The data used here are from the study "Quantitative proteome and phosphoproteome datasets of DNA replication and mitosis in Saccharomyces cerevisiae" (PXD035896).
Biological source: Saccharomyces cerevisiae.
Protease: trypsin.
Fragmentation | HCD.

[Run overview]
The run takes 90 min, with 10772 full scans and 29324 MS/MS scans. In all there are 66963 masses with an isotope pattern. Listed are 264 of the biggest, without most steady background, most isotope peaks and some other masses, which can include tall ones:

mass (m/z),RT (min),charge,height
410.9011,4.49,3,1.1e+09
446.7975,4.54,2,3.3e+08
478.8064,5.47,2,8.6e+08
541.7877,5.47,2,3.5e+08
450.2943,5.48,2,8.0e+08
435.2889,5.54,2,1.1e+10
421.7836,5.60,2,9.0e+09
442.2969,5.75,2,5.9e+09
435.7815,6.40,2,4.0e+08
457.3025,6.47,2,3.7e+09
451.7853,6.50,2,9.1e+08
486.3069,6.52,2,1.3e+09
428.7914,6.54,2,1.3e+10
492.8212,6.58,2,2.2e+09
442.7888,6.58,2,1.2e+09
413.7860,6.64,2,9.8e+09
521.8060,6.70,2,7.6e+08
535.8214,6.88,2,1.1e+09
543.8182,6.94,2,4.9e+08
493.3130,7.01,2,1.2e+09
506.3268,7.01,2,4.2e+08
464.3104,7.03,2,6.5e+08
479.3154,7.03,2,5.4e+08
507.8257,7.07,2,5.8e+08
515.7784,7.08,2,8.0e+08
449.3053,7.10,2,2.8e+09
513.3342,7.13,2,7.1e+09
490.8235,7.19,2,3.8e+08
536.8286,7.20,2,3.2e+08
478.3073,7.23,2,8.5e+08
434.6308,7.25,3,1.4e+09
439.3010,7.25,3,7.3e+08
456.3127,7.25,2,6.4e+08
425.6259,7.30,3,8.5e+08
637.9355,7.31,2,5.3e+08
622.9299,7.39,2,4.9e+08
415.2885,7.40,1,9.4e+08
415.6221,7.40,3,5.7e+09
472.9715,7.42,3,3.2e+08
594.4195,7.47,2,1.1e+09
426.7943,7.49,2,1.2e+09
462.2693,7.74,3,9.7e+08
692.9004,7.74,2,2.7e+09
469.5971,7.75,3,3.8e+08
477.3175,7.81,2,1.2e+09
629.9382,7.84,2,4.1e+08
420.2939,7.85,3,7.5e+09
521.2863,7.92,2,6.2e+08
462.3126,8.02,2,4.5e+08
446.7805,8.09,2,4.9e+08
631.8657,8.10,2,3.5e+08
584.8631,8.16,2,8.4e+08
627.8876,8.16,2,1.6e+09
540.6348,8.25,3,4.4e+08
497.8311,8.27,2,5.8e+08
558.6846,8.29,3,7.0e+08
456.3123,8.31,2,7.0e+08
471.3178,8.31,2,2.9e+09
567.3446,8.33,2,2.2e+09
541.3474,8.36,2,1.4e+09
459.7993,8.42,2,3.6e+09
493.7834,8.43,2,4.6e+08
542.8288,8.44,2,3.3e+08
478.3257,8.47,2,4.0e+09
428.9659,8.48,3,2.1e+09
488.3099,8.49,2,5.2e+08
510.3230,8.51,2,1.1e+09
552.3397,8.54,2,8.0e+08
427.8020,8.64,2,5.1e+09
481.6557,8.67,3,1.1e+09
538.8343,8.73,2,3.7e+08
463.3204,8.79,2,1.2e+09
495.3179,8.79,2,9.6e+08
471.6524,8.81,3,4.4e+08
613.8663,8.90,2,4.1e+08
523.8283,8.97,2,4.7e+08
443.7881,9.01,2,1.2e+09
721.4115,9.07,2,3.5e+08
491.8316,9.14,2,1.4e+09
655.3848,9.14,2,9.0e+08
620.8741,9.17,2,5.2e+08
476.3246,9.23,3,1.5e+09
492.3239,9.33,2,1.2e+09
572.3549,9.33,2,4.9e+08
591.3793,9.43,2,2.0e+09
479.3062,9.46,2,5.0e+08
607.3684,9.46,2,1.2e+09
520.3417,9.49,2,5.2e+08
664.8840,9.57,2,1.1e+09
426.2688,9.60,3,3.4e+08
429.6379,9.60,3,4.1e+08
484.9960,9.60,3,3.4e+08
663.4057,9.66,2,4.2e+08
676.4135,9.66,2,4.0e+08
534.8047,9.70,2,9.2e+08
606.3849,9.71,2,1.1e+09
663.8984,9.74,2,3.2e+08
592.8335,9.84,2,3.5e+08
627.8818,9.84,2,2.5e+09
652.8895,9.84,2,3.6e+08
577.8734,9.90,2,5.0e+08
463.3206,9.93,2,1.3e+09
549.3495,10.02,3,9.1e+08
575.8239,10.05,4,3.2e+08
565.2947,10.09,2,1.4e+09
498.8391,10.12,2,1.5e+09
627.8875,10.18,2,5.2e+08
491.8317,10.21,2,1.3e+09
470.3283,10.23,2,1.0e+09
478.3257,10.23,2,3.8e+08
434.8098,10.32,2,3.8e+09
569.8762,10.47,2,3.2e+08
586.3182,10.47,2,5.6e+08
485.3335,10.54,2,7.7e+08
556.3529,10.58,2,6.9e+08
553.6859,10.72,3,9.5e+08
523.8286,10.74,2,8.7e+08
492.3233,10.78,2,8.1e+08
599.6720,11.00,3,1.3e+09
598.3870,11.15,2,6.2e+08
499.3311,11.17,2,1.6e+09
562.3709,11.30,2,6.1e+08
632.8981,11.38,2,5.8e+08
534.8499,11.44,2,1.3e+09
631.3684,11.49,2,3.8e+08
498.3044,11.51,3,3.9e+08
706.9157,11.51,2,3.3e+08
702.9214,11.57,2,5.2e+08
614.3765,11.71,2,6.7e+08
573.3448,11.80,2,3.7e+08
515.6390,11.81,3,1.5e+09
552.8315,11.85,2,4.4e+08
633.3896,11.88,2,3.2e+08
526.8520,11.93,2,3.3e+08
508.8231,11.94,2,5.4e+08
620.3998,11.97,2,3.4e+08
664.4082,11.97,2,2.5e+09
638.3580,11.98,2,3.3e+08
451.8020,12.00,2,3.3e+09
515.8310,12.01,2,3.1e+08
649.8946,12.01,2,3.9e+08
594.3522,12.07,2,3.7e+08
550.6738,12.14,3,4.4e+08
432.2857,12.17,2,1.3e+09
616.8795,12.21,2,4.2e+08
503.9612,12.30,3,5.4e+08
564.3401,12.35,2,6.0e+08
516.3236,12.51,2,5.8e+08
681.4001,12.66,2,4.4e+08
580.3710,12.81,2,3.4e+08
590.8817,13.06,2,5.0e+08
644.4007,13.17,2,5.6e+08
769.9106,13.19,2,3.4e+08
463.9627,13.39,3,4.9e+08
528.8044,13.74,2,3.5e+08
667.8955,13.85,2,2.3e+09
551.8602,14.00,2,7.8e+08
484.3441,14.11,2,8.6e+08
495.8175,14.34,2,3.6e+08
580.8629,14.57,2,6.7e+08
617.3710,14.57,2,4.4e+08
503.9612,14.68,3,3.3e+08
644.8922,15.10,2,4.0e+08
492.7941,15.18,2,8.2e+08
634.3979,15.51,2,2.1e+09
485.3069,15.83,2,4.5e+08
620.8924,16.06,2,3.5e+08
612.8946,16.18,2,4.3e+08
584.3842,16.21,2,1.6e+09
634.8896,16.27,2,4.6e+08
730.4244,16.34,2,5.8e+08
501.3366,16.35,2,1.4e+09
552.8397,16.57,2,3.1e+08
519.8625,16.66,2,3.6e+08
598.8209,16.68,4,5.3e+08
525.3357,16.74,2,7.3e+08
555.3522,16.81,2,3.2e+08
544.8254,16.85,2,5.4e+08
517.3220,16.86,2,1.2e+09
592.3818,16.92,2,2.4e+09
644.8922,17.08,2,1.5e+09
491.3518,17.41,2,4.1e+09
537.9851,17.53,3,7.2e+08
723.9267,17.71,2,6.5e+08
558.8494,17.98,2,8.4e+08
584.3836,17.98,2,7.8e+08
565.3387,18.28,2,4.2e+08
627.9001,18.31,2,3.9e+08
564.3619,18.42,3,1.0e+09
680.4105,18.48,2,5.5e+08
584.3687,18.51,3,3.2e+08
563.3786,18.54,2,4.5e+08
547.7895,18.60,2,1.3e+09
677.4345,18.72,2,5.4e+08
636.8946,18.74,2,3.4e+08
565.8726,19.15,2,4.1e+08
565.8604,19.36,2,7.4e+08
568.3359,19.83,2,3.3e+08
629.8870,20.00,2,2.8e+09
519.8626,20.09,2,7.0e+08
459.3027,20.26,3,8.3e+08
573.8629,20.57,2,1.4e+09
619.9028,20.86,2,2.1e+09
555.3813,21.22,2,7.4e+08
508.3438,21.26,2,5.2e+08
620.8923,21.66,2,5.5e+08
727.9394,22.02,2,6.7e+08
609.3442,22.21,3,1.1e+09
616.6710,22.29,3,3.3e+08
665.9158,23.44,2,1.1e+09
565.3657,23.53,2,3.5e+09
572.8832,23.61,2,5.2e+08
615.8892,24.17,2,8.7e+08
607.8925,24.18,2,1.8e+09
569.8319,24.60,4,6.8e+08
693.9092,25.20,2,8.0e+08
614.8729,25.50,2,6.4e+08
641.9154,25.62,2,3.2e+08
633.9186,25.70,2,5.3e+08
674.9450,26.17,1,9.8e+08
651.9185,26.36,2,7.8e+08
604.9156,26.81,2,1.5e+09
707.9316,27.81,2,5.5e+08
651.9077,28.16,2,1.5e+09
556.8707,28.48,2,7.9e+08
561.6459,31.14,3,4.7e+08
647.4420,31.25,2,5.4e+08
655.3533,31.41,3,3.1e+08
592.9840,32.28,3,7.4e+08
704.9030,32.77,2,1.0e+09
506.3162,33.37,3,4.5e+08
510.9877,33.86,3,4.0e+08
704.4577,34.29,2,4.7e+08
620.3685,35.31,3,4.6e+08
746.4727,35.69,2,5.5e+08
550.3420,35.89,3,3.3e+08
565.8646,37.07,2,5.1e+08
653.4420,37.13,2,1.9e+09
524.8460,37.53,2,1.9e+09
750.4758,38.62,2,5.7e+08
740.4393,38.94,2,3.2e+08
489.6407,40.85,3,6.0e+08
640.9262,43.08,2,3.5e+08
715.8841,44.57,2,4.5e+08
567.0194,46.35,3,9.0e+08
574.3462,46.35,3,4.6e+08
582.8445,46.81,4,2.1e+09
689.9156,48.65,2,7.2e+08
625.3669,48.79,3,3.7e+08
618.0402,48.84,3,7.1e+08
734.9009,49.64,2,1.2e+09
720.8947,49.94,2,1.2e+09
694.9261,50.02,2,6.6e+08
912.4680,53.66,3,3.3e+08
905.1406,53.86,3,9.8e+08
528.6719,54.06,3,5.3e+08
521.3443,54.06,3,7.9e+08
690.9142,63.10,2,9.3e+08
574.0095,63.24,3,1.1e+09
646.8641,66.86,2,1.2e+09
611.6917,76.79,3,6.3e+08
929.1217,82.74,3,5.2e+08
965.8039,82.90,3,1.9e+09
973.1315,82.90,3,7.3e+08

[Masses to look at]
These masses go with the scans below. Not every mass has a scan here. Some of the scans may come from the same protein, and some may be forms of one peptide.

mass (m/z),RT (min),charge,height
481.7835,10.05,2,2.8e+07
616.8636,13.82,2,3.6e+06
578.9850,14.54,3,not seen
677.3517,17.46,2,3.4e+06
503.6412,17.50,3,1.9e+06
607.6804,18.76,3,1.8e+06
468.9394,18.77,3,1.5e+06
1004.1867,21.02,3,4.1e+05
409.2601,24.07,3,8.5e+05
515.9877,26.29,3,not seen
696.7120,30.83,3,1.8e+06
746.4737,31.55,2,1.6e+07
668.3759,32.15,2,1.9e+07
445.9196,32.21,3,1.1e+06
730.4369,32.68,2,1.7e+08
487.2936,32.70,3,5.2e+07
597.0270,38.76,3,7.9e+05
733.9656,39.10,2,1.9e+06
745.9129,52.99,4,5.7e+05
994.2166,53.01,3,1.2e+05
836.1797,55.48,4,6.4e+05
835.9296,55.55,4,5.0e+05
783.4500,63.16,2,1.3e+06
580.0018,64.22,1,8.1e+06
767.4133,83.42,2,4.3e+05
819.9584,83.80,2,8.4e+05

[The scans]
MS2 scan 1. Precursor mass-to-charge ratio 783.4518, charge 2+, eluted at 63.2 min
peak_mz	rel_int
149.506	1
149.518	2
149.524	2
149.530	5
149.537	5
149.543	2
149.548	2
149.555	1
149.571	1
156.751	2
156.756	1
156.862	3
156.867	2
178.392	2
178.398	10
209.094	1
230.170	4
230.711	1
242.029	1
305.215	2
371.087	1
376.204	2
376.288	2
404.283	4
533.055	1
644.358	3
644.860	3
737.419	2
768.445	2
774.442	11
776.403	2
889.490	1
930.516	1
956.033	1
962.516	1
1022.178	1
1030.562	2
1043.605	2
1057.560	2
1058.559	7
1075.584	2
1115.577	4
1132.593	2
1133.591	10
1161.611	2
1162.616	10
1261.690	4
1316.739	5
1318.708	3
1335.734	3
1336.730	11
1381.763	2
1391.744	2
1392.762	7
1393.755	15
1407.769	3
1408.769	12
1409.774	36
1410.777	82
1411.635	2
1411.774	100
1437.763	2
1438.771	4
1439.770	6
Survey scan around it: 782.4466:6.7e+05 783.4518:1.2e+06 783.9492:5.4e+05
Peak identities: -
Candidates, best first: no reliable match

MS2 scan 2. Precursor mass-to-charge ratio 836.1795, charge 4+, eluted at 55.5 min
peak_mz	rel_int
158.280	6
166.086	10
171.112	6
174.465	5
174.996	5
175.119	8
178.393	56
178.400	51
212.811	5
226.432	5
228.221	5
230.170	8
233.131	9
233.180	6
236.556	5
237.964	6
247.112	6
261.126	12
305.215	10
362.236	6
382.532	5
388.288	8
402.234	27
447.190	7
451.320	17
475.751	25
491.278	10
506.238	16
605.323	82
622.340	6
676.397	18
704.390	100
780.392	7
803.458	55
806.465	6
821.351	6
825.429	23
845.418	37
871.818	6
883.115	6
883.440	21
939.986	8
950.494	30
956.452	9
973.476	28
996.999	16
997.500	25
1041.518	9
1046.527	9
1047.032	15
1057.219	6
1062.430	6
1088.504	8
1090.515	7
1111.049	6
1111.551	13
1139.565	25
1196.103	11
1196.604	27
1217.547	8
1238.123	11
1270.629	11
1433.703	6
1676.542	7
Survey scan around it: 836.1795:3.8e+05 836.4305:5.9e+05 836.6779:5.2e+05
Peak identities:
175.119  y1 +R
506.238  y4 +AME
845.418  y7 +PLE
973.476  y8 +Q
1088.504  y9 +D
1217.547  y10 +E
825.429  y11(2+) +K[+304.2071]
996.999  y14(2+) +DID
1046.527  y15(2+) +V
1111.049  y16(2+) +E
1139.565  y17(2+) +G
1196.103  y18(2+) +L
362.236  b1 +[+304.2071]-G
491.278  b2 +E
605.323  b3 +N
704.390  b4 +V
803.458  b5 +V
950.494  b6 +M[+15.9949]
956.452  y8-NH3
676.397  a4
171.112  internal LG
233.131  internal M[+15.9949]L-CO
247.112  internal VM[+15.9949]
261.126  internal M[+15.9949]L
447.190  internal M[+15.9949]LGE
305.215  whole tag
997.500  y14(2+) iso1
1047.032  y15(2+) iso1
1111.551  y16(2+) iso1
1196.604  y18(2+) iso1
Candidates, best first:
- [+304.2071]-GENVVM[+15.9949]LGEVDIDK[+304.2071]EDQPLEAMER picked at isotope +1 (99%)

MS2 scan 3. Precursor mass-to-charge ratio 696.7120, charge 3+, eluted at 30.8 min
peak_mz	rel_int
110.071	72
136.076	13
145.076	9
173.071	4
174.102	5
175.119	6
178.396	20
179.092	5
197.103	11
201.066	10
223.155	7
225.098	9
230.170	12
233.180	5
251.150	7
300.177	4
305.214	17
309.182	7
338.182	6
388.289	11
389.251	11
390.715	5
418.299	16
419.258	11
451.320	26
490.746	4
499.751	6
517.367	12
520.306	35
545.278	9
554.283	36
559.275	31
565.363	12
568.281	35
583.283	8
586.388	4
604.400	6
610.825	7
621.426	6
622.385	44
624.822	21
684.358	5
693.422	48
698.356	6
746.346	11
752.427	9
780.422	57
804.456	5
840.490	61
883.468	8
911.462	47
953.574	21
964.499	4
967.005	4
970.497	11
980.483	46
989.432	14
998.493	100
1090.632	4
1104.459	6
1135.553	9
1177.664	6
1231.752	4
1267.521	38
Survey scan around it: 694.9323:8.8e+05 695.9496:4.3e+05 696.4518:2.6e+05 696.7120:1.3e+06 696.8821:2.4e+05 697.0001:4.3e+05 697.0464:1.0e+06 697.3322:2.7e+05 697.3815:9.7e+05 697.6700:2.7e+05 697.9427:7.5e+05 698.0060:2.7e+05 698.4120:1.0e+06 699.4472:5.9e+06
Peak identities:
451.320  y1 +K[+304.2071]
565.363  y2 +N
622.385  y3 +G
693.422  y4 +A
840.490  y5 +F
953.574  y6 +L
1090.632  y7 +H
1177.664  y8 +S
419.258  b1 +[+304.2071]-N
520.306  b2 +T
780.422  b4 +PY
911.462  b5 +M
998.493  b6 +S
1135.553  b7 +H
568.281  b7(2+)
624.822  b8(2+) +L
698.356  b9(2+) +F
980.483  b6-H2O
559.275  b7-H2O(2+)
752.427  a4
883.468  a5
970.497  a6
197.103  internal SH-CO
223.155  internal HL-CO
225.098  internal SH
251.150  internal HL
338.182  internal SHL
110.071  imm. H
136.076  imm. Y
305.214  whole tag
Candidates, best first:
- [+304.2071]-NTPYMSHLFAGNK[+304.2071] (99%)

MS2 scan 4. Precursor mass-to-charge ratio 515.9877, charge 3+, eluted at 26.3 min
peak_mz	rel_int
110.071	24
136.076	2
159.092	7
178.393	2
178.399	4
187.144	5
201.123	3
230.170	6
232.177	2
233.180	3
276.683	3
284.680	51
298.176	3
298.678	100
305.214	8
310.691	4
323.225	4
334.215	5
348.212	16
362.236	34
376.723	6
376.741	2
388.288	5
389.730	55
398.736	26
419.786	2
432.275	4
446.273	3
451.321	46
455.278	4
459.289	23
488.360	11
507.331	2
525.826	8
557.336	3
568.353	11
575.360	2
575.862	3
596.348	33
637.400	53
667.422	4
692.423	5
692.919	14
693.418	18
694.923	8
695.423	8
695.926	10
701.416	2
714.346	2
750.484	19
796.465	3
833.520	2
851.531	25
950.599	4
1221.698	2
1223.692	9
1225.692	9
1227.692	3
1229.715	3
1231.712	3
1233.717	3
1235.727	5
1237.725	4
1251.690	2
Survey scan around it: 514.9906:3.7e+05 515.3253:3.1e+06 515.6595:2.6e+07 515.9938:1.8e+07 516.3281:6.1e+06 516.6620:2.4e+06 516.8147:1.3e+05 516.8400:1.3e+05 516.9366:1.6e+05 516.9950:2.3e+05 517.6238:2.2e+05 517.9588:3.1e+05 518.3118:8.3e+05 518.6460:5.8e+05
Peak identities:
451.321  y1 +K[+304.2071]
637.400  y2 +W
750.484  y3 +L
851.531  y4 +T
950.599  y5 +V
362.236  b1 +[+304.2071]-G
459.289  b2 +P
596.348  b3 +H
298.678  b3(2+)
695.423  b4 +V
348.212  b4(2+)
796.465  b5 +T
398.736  b5(2+)
455.278  b6(2+) +L
310.691  y2-NH3(2+)
833.520  y4-H2O
389.730  b5-H2O(2+)
446.273  b6-H2O(2+)
568.353  a3
667.422  a4
201.123  internal VT
110.071  imm. H
159.092  imm. W
305.214  whole tag
Candidates, best first:
- [+304.2071]-GPHVTLWK[+304.2071] (99%)

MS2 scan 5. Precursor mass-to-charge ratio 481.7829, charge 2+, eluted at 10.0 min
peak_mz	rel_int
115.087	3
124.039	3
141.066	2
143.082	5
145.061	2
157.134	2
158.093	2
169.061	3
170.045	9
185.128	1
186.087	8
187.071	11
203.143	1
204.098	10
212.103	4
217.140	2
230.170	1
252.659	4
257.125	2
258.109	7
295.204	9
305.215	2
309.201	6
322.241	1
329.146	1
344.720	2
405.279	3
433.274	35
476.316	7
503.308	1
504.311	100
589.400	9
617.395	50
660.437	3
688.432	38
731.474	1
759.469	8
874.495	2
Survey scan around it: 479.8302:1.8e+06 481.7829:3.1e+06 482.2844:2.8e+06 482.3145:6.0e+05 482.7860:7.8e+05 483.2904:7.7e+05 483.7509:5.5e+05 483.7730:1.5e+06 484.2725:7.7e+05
Peak identities:
204.098  y2 +NA
433.274  b1 +[+304.2071]-Q
504.311  b2 +A
617.395  b3 +I
688.432  b4 +A
759.469  b5 +A
186.087  y2-H2O
187.071  y2-NH3
257.125  y3-H2O
258.109  y3-NH3
329.146  y4-NH3
405.279  a1
476.316  a2
589.400  a3
660.437  a4
731.474  a5
115.087  internal AA-CO
143.082  internal AA
157.134  internal AI-CO
185.128  internal AI
305.215  whole tag
Candidates, best first:
- [+304.2071]-QAIAANA (98%)

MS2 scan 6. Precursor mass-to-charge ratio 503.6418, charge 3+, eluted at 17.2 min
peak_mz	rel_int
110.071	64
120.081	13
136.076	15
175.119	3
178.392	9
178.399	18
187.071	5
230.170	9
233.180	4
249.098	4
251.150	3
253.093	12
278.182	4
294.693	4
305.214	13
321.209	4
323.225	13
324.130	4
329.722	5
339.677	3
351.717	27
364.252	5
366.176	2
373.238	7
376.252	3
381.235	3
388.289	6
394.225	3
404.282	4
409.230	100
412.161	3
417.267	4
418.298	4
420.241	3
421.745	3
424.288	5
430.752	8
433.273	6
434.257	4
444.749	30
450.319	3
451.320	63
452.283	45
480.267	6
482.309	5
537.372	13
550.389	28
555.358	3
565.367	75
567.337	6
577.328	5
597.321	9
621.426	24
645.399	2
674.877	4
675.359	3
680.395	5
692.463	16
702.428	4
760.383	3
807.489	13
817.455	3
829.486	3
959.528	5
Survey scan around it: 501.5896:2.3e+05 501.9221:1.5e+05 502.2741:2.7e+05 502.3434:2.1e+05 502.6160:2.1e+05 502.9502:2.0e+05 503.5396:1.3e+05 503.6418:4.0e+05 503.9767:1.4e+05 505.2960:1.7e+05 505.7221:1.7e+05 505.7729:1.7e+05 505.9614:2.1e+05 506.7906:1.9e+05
Peak identities:
451.320  y1 +K[+304.2071]
550.389  y2 +V
621.426  y3 +A
692.463  y4 +A
807.489  y5 +D
452.283  b1 +[+304.2071]-F
565.367  b2 +I
702.428  b3 +H
351.717  b3(2+)
817.455  b4 +D
409.230  b4(2+)
444.749  b5(2+) +A
959.528  b6 +A
480.267  b6(2+)
424.288  a1
537.372  a2
187.071  internal DA
251.150  internal IH
253.093  internal HD
324.130  internal HDA
366.176  internal IHD
110.071  imm. H
120.081  imm. F
305.214  whole tag
Candidates, best first:
- [+304.2071]-FIHDAAVK[+304.2071] (99%)

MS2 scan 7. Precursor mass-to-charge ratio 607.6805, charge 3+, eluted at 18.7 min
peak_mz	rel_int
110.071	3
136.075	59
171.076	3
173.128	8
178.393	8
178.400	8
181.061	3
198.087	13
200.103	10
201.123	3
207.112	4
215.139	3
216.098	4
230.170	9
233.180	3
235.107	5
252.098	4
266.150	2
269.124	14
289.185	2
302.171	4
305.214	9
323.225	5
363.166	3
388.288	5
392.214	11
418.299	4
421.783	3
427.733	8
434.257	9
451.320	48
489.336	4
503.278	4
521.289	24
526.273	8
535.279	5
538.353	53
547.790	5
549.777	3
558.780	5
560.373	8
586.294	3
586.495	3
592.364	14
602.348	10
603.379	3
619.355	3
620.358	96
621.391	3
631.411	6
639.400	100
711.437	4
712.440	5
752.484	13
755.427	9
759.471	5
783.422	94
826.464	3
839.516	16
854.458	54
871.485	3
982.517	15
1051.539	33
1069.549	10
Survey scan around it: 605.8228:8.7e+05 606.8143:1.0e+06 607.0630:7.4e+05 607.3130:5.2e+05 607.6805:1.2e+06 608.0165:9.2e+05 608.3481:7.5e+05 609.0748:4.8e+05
Peak identities:
451.320  y1 +K[+304.2071]
538.353  y2 +S
639.400  y3 +T
752.484  y4 +I
839.516  y5 +S
434.257  b1 +[+304.2071]-E
521.289  b2 +S
620.358  b3 +V
783.422  b4 +Y
854.458  b5 +A
982.517  b6 +Q
1069.549  b7 +S
621.391  y3-H2O
503.278  b2-H2O
602.348  b3-H2O
1051.539  b7-H2O
592.364  a3
755.427  a4
826.464  a5
173.128  internal SI-CO
198.087  internal QS-H2O
200.103  internal AQ
201.123  internal SI
207.112  internal YA-CO
215.139  internal IT
216.098  internal QS
235.107  internal YA
302.171  internal SIT
363.166  internal YAQ
136.075  imm. Y
305.214  whole tag
Candidates, best first:
- [+304.2071]-ESVYAQSITSK[+304.2071] (99%)

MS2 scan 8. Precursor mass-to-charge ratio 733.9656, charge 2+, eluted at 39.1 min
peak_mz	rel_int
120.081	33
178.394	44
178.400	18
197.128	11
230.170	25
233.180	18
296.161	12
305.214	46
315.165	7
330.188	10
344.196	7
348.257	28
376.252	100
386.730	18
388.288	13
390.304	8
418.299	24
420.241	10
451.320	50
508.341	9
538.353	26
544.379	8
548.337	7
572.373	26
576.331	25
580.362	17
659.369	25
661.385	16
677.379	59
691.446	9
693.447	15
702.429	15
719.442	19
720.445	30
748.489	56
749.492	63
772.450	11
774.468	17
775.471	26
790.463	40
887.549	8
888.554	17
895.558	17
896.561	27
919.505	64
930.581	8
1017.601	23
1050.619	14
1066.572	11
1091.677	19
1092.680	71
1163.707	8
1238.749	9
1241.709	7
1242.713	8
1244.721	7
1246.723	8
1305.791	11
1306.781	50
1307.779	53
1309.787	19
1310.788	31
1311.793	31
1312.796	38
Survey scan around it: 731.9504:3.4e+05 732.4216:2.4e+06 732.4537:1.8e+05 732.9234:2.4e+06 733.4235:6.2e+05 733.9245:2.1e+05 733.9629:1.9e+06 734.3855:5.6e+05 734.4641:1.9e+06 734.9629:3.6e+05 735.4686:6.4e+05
Peak identities:
451.320  y1 +K[+304.2071]
538.353  y2 +S
748.489  y4 +PI
895.558  y5 +F
1091.677  y7 +PV
376.252  b1 +[+304.2071]-A
572.373  b3 +PV
719.442  b4 +F
348.257  a1
544.379  a3
691.446  a4
344.196  internal PVF
120.081  imm. F
305.214  whole tag
Candidates, best first:
- [+304.2071]-APVFPISK[+304.2071] (50%)
- anything else (50%)

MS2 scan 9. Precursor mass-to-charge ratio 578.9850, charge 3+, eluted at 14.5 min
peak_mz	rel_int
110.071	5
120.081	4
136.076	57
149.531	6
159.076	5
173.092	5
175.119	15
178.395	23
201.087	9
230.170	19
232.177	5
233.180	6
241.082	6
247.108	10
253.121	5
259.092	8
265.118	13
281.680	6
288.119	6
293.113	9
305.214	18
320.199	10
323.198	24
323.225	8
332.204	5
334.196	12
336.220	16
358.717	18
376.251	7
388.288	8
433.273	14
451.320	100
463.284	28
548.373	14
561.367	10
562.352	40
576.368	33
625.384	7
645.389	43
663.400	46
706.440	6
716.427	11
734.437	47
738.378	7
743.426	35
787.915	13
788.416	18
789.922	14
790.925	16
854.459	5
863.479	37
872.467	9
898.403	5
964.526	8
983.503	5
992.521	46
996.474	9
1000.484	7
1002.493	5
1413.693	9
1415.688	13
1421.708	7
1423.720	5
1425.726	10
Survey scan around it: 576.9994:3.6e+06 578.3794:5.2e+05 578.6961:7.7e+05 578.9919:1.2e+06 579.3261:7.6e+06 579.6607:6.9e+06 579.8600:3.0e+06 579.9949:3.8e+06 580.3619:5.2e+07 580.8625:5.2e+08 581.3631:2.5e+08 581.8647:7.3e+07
Peak identities:
451.320  y1 +K[+304.2071]
743.426  y3 +YE
872.467  y4 +E
463.284  b2 +[+304.2071]-GT
576.368  b3 +I
663.400  b4 +S
734.437  b5 +A
863.479  b6 +E
992.521  b7 +E
562.352  y2-H2O
281.680  y2-H2O(2+)
854.459  y4-H2O
983.503  y5-H2O
645.389  b4-H2O
716.427  b5-H2O
548.373  a3
706.440  a5
964.526  a7
159.076  internal SA
173.092  internal AE-CO
201.087  internal AE
241.082  internal EE-H2O
259.092  internal EE
265.118  internal EY-CO
288.119  internal SAE
293.113  internal EY
136.076  imm. Y
305.214  whole tag
Candidates, best first:
- [+304.2071]-GTISAEEYEK[+304.2071] (99%)

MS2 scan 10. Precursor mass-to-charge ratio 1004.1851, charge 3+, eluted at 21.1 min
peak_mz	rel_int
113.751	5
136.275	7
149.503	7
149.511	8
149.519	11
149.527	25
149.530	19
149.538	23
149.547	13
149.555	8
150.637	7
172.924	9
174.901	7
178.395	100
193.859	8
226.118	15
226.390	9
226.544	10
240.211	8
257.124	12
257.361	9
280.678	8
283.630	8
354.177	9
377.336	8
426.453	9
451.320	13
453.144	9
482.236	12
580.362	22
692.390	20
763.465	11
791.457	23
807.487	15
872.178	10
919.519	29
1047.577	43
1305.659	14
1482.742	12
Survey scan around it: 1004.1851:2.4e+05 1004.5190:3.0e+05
Peak identities:
451.320  y1 +K[+304.2071]
580.362  y2 +E
807.487  y4 +NL
1482.742  y10
692.390  b4
791.457  b5 +V
919.519  b6 +Q
1047.577  b7 +Q
1305.659  y9-CH4SO
763.465  a5
354.177  internal QQP
482.236  internal QQPQ
Candidates, best first:
- [+304.2071]-VSSNVQQPQQQLGDM[+15.9949]ENNLEK[+304.2071] (90%)

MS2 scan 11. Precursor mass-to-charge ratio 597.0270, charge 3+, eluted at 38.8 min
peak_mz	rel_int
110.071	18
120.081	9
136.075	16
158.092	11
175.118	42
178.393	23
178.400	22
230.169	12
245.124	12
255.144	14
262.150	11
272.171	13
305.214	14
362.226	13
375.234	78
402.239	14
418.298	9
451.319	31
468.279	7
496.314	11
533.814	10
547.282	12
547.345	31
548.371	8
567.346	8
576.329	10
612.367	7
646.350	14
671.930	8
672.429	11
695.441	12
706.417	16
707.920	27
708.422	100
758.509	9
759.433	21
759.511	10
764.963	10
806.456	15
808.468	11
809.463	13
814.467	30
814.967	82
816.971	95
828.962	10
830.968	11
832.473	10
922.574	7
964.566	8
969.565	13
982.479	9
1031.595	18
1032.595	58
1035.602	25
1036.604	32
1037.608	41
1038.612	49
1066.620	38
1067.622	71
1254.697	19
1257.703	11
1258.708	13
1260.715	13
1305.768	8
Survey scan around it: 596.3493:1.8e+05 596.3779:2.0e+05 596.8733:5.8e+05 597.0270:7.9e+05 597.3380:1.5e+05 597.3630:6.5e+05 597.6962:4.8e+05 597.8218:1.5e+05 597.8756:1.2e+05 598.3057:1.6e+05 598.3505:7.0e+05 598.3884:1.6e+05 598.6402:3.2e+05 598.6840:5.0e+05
Peak identities:
175.118  y1 +R
262.150  y2 +S
375.234  y3 +L
547.282  y5 +GD
646.350  y6 +V
759.433  y7 +I
969.565  y9 +PI
1066.620  y10 +P
533.814  y10(2+)
468.279  b1 +[+304.2071]-Y
567.346  b2 +V
362.226  b3(2+) +R
707.920  b10(2+)
158.092  y1-NH3
245.124  y2-NH3
706.417  b3-NH3
402.239  b4-NH3(2+)
136.075  imm. Y
305.214  whole tag
Candidates, best first:
- [+304.2071]-YVRPPIIVGDLSR (99%)

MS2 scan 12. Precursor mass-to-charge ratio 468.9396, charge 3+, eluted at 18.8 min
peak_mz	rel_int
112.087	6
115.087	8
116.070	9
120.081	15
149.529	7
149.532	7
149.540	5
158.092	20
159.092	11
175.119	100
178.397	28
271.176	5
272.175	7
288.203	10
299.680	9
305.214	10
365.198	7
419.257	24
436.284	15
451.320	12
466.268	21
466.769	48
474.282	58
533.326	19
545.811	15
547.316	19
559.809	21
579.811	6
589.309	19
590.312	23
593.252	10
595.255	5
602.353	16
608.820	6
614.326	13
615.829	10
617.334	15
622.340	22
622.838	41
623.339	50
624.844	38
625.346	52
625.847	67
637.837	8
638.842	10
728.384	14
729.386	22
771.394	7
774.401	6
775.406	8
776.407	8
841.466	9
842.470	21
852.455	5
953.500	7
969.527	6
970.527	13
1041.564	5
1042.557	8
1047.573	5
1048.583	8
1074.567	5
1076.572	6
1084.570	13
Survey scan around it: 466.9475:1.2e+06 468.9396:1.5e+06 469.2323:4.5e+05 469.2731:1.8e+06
Peak identities:
175.119  y1 +R
288.203  y2 +I
474.282  y3 +W
589.309  y4 +D
419.257  b1 +[+304.2071]-N
547.316  b2 +Q
466.268  b5(2+) +LRD
158.092  y1-NH3
271.176  y2-NH3
728.384  y5-NH3
841.466  y6-NH3
969.527  y7-NH3
112.087  imm. R-NH3
159.092  imm. W
305.214  whole tag
Candidates, best first:
- [+304.2071]-NQLRDWIR (99%)

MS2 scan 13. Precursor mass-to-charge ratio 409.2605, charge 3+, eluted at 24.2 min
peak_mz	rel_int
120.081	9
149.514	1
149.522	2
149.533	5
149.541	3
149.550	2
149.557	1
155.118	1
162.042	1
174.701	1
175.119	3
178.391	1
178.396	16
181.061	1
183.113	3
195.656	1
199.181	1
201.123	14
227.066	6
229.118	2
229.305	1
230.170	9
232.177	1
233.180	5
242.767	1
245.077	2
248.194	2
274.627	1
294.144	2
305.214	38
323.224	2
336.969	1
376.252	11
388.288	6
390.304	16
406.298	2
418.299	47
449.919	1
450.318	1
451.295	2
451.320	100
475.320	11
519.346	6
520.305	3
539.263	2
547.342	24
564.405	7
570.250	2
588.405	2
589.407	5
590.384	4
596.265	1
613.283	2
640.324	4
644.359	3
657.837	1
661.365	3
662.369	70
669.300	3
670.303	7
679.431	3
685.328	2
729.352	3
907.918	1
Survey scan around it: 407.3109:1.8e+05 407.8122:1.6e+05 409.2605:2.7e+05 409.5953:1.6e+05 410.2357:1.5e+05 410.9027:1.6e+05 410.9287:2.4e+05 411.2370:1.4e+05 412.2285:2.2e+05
Peak identities: -
Candidates, best first: none found

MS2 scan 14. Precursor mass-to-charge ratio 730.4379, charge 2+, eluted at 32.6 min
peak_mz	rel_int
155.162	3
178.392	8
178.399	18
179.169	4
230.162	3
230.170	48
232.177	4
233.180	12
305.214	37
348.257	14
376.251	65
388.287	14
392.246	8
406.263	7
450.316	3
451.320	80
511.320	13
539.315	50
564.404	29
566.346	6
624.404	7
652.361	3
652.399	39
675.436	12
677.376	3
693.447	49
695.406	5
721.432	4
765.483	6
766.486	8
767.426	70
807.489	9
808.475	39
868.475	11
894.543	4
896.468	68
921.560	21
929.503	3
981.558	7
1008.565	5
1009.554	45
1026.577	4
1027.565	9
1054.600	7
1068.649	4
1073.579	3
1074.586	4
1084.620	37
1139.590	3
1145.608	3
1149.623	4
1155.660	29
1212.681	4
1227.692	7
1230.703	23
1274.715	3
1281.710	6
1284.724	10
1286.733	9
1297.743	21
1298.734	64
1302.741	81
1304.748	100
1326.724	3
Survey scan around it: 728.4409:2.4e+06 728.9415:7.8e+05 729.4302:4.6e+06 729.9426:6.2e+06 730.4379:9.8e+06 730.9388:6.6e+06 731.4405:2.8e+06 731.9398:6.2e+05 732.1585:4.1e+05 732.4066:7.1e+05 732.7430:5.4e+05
Peak identities:
451.320  y1 +K[+304.2071]
564.404  y2 +L
693.447  y3 +E
808.475  y4 +D
921.560  y5 +L
1084.620  y6 +Y
376.251  b1 +[+304.2071]-A
539.315  b2 +Y
652.399  b3 +L
767.426  b4 +D
896.468  b5 +E
1009.554  b6 +L
675.436  y3-H2O
348.257  a1
511.320  a2
624.404  a3
868.475  a5
981.558  a6
721.432  precursor-H2O(2+)
305.214  whole tag
Candidates, best first:
- [+304.2071]-AYLDELK[+304.2071] (99%)

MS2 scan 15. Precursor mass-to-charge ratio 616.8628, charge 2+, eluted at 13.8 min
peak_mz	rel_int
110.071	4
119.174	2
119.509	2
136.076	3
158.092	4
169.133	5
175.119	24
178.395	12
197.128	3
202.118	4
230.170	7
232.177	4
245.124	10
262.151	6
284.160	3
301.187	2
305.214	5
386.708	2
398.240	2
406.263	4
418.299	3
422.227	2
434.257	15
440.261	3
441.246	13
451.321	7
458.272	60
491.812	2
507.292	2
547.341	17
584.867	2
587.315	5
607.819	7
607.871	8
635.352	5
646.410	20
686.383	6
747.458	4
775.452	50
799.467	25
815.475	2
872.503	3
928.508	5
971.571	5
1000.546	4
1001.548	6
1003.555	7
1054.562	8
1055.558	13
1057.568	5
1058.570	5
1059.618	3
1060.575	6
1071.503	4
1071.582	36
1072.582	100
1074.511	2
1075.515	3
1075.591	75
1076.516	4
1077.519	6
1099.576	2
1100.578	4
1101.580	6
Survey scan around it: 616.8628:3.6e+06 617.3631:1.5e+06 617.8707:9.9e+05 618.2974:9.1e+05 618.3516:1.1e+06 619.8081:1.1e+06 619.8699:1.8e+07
Peak identities:
175.119  y1 +R
587.315  y5
686.383  y6 +V
799.467  y7 +L
434.257  b1 +[+304.2071]-E
547.341  b2 +L
646.410  b3 +V
158.092  y1-NH3
406.263  a1
305.214  whole tag
Candidates, best first:
- [+304.2071]-ELVSLPDR (35%)
- anything else (65%)

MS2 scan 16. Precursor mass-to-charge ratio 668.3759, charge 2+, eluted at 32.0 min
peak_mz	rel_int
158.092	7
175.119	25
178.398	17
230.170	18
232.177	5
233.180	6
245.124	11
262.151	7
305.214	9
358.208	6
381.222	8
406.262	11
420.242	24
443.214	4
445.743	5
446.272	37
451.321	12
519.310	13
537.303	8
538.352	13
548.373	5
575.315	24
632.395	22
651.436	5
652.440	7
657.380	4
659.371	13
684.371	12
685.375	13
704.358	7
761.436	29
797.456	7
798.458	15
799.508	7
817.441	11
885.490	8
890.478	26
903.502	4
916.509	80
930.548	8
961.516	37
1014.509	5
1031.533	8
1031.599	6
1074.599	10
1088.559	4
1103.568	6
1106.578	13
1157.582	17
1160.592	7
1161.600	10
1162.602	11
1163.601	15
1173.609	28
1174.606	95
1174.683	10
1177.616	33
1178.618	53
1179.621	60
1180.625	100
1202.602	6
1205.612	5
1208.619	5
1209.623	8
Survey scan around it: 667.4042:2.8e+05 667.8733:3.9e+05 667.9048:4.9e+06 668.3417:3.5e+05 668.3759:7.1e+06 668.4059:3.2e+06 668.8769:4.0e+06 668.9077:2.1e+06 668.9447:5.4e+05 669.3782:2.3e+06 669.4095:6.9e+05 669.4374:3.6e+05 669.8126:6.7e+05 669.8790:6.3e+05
Peak identities:
175.119  y1 +R
262.151  y2 +S
446.272  y4 +AL
575.315  y5 +E
704.358  y6 +E
817.441  y7 +I
916.509  y8 +V
420.242  b1 +[+304.2071]-D
519.310  b2 +V
632.395  b3 +I
761.436  b4 +E
890.478  b5 +E
961.516  b6 +A
1074.599  b7 +L
158.092  y1-NH3
245.124  y2-NH3
358.208  y3-NH3
659.371  precursor-H2O(2+)
443.214  internal IEEA
305.214  whole tag
Candidates, best first:
- [+304.2071]-DVIEEALSR (99%)

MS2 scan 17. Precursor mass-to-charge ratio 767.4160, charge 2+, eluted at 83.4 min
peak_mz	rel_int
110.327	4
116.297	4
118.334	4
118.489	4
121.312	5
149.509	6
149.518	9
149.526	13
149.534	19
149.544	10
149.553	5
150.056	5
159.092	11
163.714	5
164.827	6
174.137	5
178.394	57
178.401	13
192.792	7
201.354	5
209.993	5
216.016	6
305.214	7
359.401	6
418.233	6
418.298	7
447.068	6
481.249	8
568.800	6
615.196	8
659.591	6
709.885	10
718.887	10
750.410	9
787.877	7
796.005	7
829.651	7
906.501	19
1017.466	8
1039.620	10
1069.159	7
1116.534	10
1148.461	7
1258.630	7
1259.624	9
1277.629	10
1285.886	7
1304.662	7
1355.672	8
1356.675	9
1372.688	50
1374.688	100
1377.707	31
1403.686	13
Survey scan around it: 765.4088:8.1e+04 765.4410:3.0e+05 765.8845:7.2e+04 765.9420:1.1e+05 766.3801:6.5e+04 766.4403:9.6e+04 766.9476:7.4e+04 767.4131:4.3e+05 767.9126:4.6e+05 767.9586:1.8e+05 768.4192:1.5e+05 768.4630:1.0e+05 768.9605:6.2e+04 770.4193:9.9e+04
Peak identities: -
Candidates, best first: none found

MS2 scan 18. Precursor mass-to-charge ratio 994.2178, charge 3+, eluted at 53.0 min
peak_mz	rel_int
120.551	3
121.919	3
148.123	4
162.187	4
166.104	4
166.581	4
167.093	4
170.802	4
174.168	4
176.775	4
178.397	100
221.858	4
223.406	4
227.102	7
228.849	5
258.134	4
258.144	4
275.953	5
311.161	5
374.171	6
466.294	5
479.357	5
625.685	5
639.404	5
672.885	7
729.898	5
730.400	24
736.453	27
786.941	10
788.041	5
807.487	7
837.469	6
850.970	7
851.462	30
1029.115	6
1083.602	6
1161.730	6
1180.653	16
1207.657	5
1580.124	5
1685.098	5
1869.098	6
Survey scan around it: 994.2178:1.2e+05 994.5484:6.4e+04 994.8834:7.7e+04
Peak identities:
639.404  y3 +STK[+304.2071]
736.453  y4 +P
807.487  y5 +A
1083.602  y7 +EF
1180.653  y8 +P
672.885  b6(2+)
730.400  b7(2+) +D
786.941  b8(2+) +I
851.462  b9(2+) +E
374.171  internal PEF
Candidates, best first:
- [+304.2071]-K[+304.2071]YELSDDIEVPEFAPSTK[+304.2071] (99%)

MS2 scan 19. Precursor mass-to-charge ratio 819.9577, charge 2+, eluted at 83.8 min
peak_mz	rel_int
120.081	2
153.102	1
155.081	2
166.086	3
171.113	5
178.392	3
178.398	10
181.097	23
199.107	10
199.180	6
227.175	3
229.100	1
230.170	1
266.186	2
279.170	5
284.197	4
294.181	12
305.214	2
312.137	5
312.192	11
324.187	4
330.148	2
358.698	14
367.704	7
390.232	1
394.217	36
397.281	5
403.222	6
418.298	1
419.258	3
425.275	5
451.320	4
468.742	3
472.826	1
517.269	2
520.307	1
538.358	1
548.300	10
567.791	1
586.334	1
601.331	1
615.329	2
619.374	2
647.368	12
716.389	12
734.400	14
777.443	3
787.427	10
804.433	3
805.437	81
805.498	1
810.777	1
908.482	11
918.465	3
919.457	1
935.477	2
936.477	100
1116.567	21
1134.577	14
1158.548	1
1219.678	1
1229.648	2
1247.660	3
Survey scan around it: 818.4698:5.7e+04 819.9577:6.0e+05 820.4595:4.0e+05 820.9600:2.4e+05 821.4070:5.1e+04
Peak identities:
166.086  y1 +F
279.170  y2 +L
419.258  b1 +[+304.2071]-N
548.300  b2 +E
647.368  b3 +V
734.400  b4 +S
805.437  b5 +A
936.477  b6 +M
1134.577  b8 +PT
1247.660  b9 +L
716.389  b4-H2O
787.427  b5-H2O
918.465  b6-H2O
919.457  b6-NH3
1116.567  b8-H2O
1229.648  b9-H2O
520.307  a2
619.374  a3
777.443  a5
908.482  a6
171.113  internal PT-CO
181.097  internal PT-H2O
199.107  internal PT
199.180  internal LL-CO
227.175  internal LL
229.100  internal MP
294.181  internal PTL-H2O
312.137  internal MPT-H2O
312.192  internal PTL
330.148  internal MPT
425.275  internal PTLL
538.358  internal PTLLL
120.081  imm. F
305.214  whole tag
Candidates, best first:
- [+304.2071]-NEVSAMPTLLLF (99%)

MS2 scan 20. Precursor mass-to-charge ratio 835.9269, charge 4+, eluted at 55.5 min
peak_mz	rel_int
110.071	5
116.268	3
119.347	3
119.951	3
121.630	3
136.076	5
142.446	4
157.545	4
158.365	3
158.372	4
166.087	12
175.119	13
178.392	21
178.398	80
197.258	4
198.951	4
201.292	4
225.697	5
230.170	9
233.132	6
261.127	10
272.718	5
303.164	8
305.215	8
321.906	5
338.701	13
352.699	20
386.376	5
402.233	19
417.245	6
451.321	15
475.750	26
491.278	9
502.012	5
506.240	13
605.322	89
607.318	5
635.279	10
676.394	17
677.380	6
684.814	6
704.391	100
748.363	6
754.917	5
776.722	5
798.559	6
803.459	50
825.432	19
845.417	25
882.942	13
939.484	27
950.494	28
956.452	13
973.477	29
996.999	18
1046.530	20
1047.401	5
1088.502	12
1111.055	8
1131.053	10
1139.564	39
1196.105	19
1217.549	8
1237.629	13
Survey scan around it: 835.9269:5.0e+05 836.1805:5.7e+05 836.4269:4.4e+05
Peak identities:
175.119  y1 +R
506.240  y4 +AME
635.279  y5 +E
748.363  y6 +L
845.417  y7 +P
973.477  y8 +Q
1088.502  y9 +D
1217.549  y10 +E
825.432  y11(2+) +K[+304.2071]
882.942  y12(2+) +D
939.484  y13(2+) +I
996.999  y14(2+) +D
1046.530  y15(2+) +V
1111.055  y16(2+) +E
1139.564  y17(2+) +G
1196.105  y18(2+) +L
491.278  b2 +[+304.2071]-GE
605.322  b3 +N
704.391  b4 +V
803.459  b5 +V
950.494  b6 +M[+15.9949]
956.452  y8-NH3
1131.053  y17-NH3(2+)
676.394  a4
233.132  internal M[+15.9949]L-CO
261.127  internal M[+15.9949]L
677.380  internal DK[+304.2071]E
305.215  whole tag
Candidates, best first:
- [+304.2071]-GENVVM[+15.9949]LGEVDIDK[+304.2071]EDQPLEAMER (99%)

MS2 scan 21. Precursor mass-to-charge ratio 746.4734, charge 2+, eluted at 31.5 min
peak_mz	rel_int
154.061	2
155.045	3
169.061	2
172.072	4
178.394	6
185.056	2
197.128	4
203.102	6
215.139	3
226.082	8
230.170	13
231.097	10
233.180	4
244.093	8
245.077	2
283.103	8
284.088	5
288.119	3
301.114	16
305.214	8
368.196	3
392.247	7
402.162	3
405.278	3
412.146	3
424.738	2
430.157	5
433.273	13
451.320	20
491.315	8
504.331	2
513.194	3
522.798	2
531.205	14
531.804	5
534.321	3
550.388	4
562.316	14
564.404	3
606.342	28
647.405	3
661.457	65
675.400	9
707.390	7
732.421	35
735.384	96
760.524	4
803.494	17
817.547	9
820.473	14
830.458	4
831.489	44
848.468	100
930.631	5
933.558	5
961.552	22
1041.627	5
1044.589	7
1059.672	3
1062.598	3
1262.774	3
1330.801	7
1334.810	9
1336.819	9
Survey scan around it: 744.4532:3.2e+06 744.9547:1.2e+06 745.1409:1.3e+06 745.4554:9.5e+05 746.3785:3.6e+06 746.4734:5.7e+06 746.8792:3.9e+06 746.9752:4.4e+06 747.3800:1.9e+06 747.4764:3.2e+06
Peak identities:
451.320  y1 +K[+304.2071]
564.404  y2 +L
661.457  y3 +P
760.524  y4 +V
817.547  y5 +G
930.631  y6 +L
1059.672  y7 +E
433.273  b1 +[+304.2071]-Q
562.316  b2 +E
675.400  b3 +L
732.421  b4 +G
831.489  b5 +V
1041.627  b7 +PL
405.278  a1
534.321  a2
647.405  a3
803.494  a5
305.214  whole tag
Candidates, best first:
- [+304.2071]-QELGVPLK[+304.2071] (99%)

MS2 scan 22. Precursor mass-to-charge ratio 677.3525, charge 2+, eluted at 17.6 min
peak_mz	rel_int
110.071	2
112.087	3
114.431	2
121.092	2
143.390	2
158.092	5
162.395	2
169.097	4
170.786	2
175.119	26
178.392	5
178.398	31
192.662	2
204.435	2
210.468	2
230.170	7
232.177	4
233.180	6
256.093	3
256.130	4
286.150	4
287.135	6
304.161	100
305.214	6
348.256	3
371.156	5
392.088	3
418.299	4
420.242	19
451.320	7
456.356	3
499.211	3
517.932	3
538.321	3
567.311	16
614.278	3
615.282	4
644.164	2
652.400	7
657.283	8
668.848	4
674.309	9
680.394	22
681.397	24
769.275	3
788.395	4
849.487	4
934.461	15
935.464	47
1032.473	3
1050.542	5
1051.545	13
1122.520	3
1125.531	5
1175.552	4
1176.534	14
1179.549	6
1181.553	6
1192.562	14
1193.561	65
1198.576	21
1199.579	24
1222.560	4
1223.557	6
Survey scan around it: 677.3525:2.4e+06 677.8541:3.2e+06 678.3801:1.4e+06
Peak identities:
175.119  y1 +R
304.161  y2 +E
674.309  y6
934.461  y8 +FL
420.242  b1 +[+304.2071]-D
567.311  b2 +F
680.394  b3 +L
1050.542  b7
158.092  y1-NH3
286.150  y2-H2O
287.135  y2-NH3
657.283  y6-NH3
652.400  a3
256.130  internal PAS
371.156  internal PASD
112.087  imm. R-NH3
305.214  whole tag
Candidates, best first:
- [+304.2071]-DFLPASDER (95%)

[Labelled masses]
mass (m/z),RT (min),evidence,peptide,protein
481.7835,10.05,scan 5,[+304.2071]-QAIAANA,TRX1
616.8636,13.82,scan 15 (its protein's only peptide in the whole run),[+304.2071]-ELVSLPDR (only a guess),"PPE1, if the peptide is right (rests on one peptide)"
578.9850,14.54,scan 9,[+304.2071]-GTISAEEYEK[+304.2071],MET6
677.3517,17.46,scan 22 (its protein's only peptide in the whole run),[+304.2071]-DFLPASDER,HEK2 (rests on one peptide)
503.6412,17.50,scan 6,[+304.2071]-FIHDAAVK[+304.2071],MET6
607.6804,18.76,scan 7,[+304.2071]-ESVYAQSITSK[+304.2071],MET6
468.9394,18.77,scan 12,[+304.2071]-NQLRDWIR,RPL22A (or a close relative)
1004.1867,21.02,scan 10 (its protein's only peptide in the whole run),[+304.2071]-VSSNVQQPQQQLGDM[+15.9949]ENNLEK[+304.2071],RTT102 (rests on one peptide)
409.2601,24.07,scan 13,no label,-
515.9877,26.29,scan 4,[+304.2071]-GPHVTLWK[+304.2071],UTP7
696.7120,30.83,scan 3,[+304.2071]-NTPYMSHLFAGNK[+304.2071],UTP7
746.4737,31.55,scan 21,[+304.2071]-QELGVPLK[+304.2071],COX6
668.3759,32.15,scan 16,[+304.2071]-DVIEEALSR,UTP7
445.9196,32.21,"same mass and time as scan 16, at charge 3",[+304.2071]-DVIEEALSR,UTP7
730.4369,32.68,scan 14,[+304.2071]-AYLDELK[+304.2071],COX6
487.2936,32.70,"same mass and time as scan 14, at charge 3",[+304.2071]-AYLDELK[+304.2071],COX6
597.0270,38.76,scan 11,[+304.2071]-YVRPPIIVGDLSR,MET6
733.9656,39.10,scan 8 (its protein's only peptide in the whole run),[+304.2071]-APVFPISK[+304.2071] (uncertain),"DPB3, if the peptide is right (rests on one peptide)"
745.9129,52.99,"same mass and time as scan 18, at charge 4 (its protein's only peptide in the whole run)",[+304.2071]-K[+304.2071]YELSDDIEVPEFAPSTK[+304.2071],TAD3 (rests on one peptide)
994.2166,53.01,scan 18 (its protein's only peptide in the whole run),[+304.2071]-K[+304.2071]YELSDDIEVPEFAPSTK[+304.2071],TAD3 (rests on one peptide)
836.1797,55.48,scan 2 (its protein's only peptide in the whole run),[+304.2071]-GENVVM[+15.9949]LGEVDIDK[+304.2071]EDQPLEAMER picked at isotope +1,LSM1 (rests on one peptide)
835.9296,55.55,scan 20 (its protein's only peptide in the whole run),[+304.2071]-GENVVM[+15.9949]LGEVDIDK[+304.2071]EDQPLEAMER,LSM1 (rests on one peptide)
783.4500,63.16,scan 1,no label,-
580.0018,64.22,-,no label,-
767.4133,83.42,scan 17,no label,-
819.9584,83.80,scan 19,[+304.2071]-NEVSAMPTLLLF,TRX1

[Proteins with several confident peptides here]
- Scans 3, 4 and 16: 3 peptides of U3 small nucleolar RNA-associated protein 7 (UTP7, P40055). These scans cover residues 335-342, 365-377 and 544-552 of its 554 residues.
- Scans 5 and 19: 2 peptides of Thioredoxin-1 (TRX1, P22217). These scans cover residues 67-78 and 97-103 of its 103 residues.
- Scans 6, 7, 9 and 11: 4 peptides of 5-methyltetrahydropteroyltriglutamate--homocysteine methyltransferase (MET6, P05694). These scans cover residues 399-406, 463-472, 529-541 and 549-559 of its 767 residues.
- Scans 14 and 21: 2 peptides of Cytochrome c oxidase subunit 6, mitochondrial (COX6, P00427). These scans cover residues 123-129 and 133-140 of its 148 residues.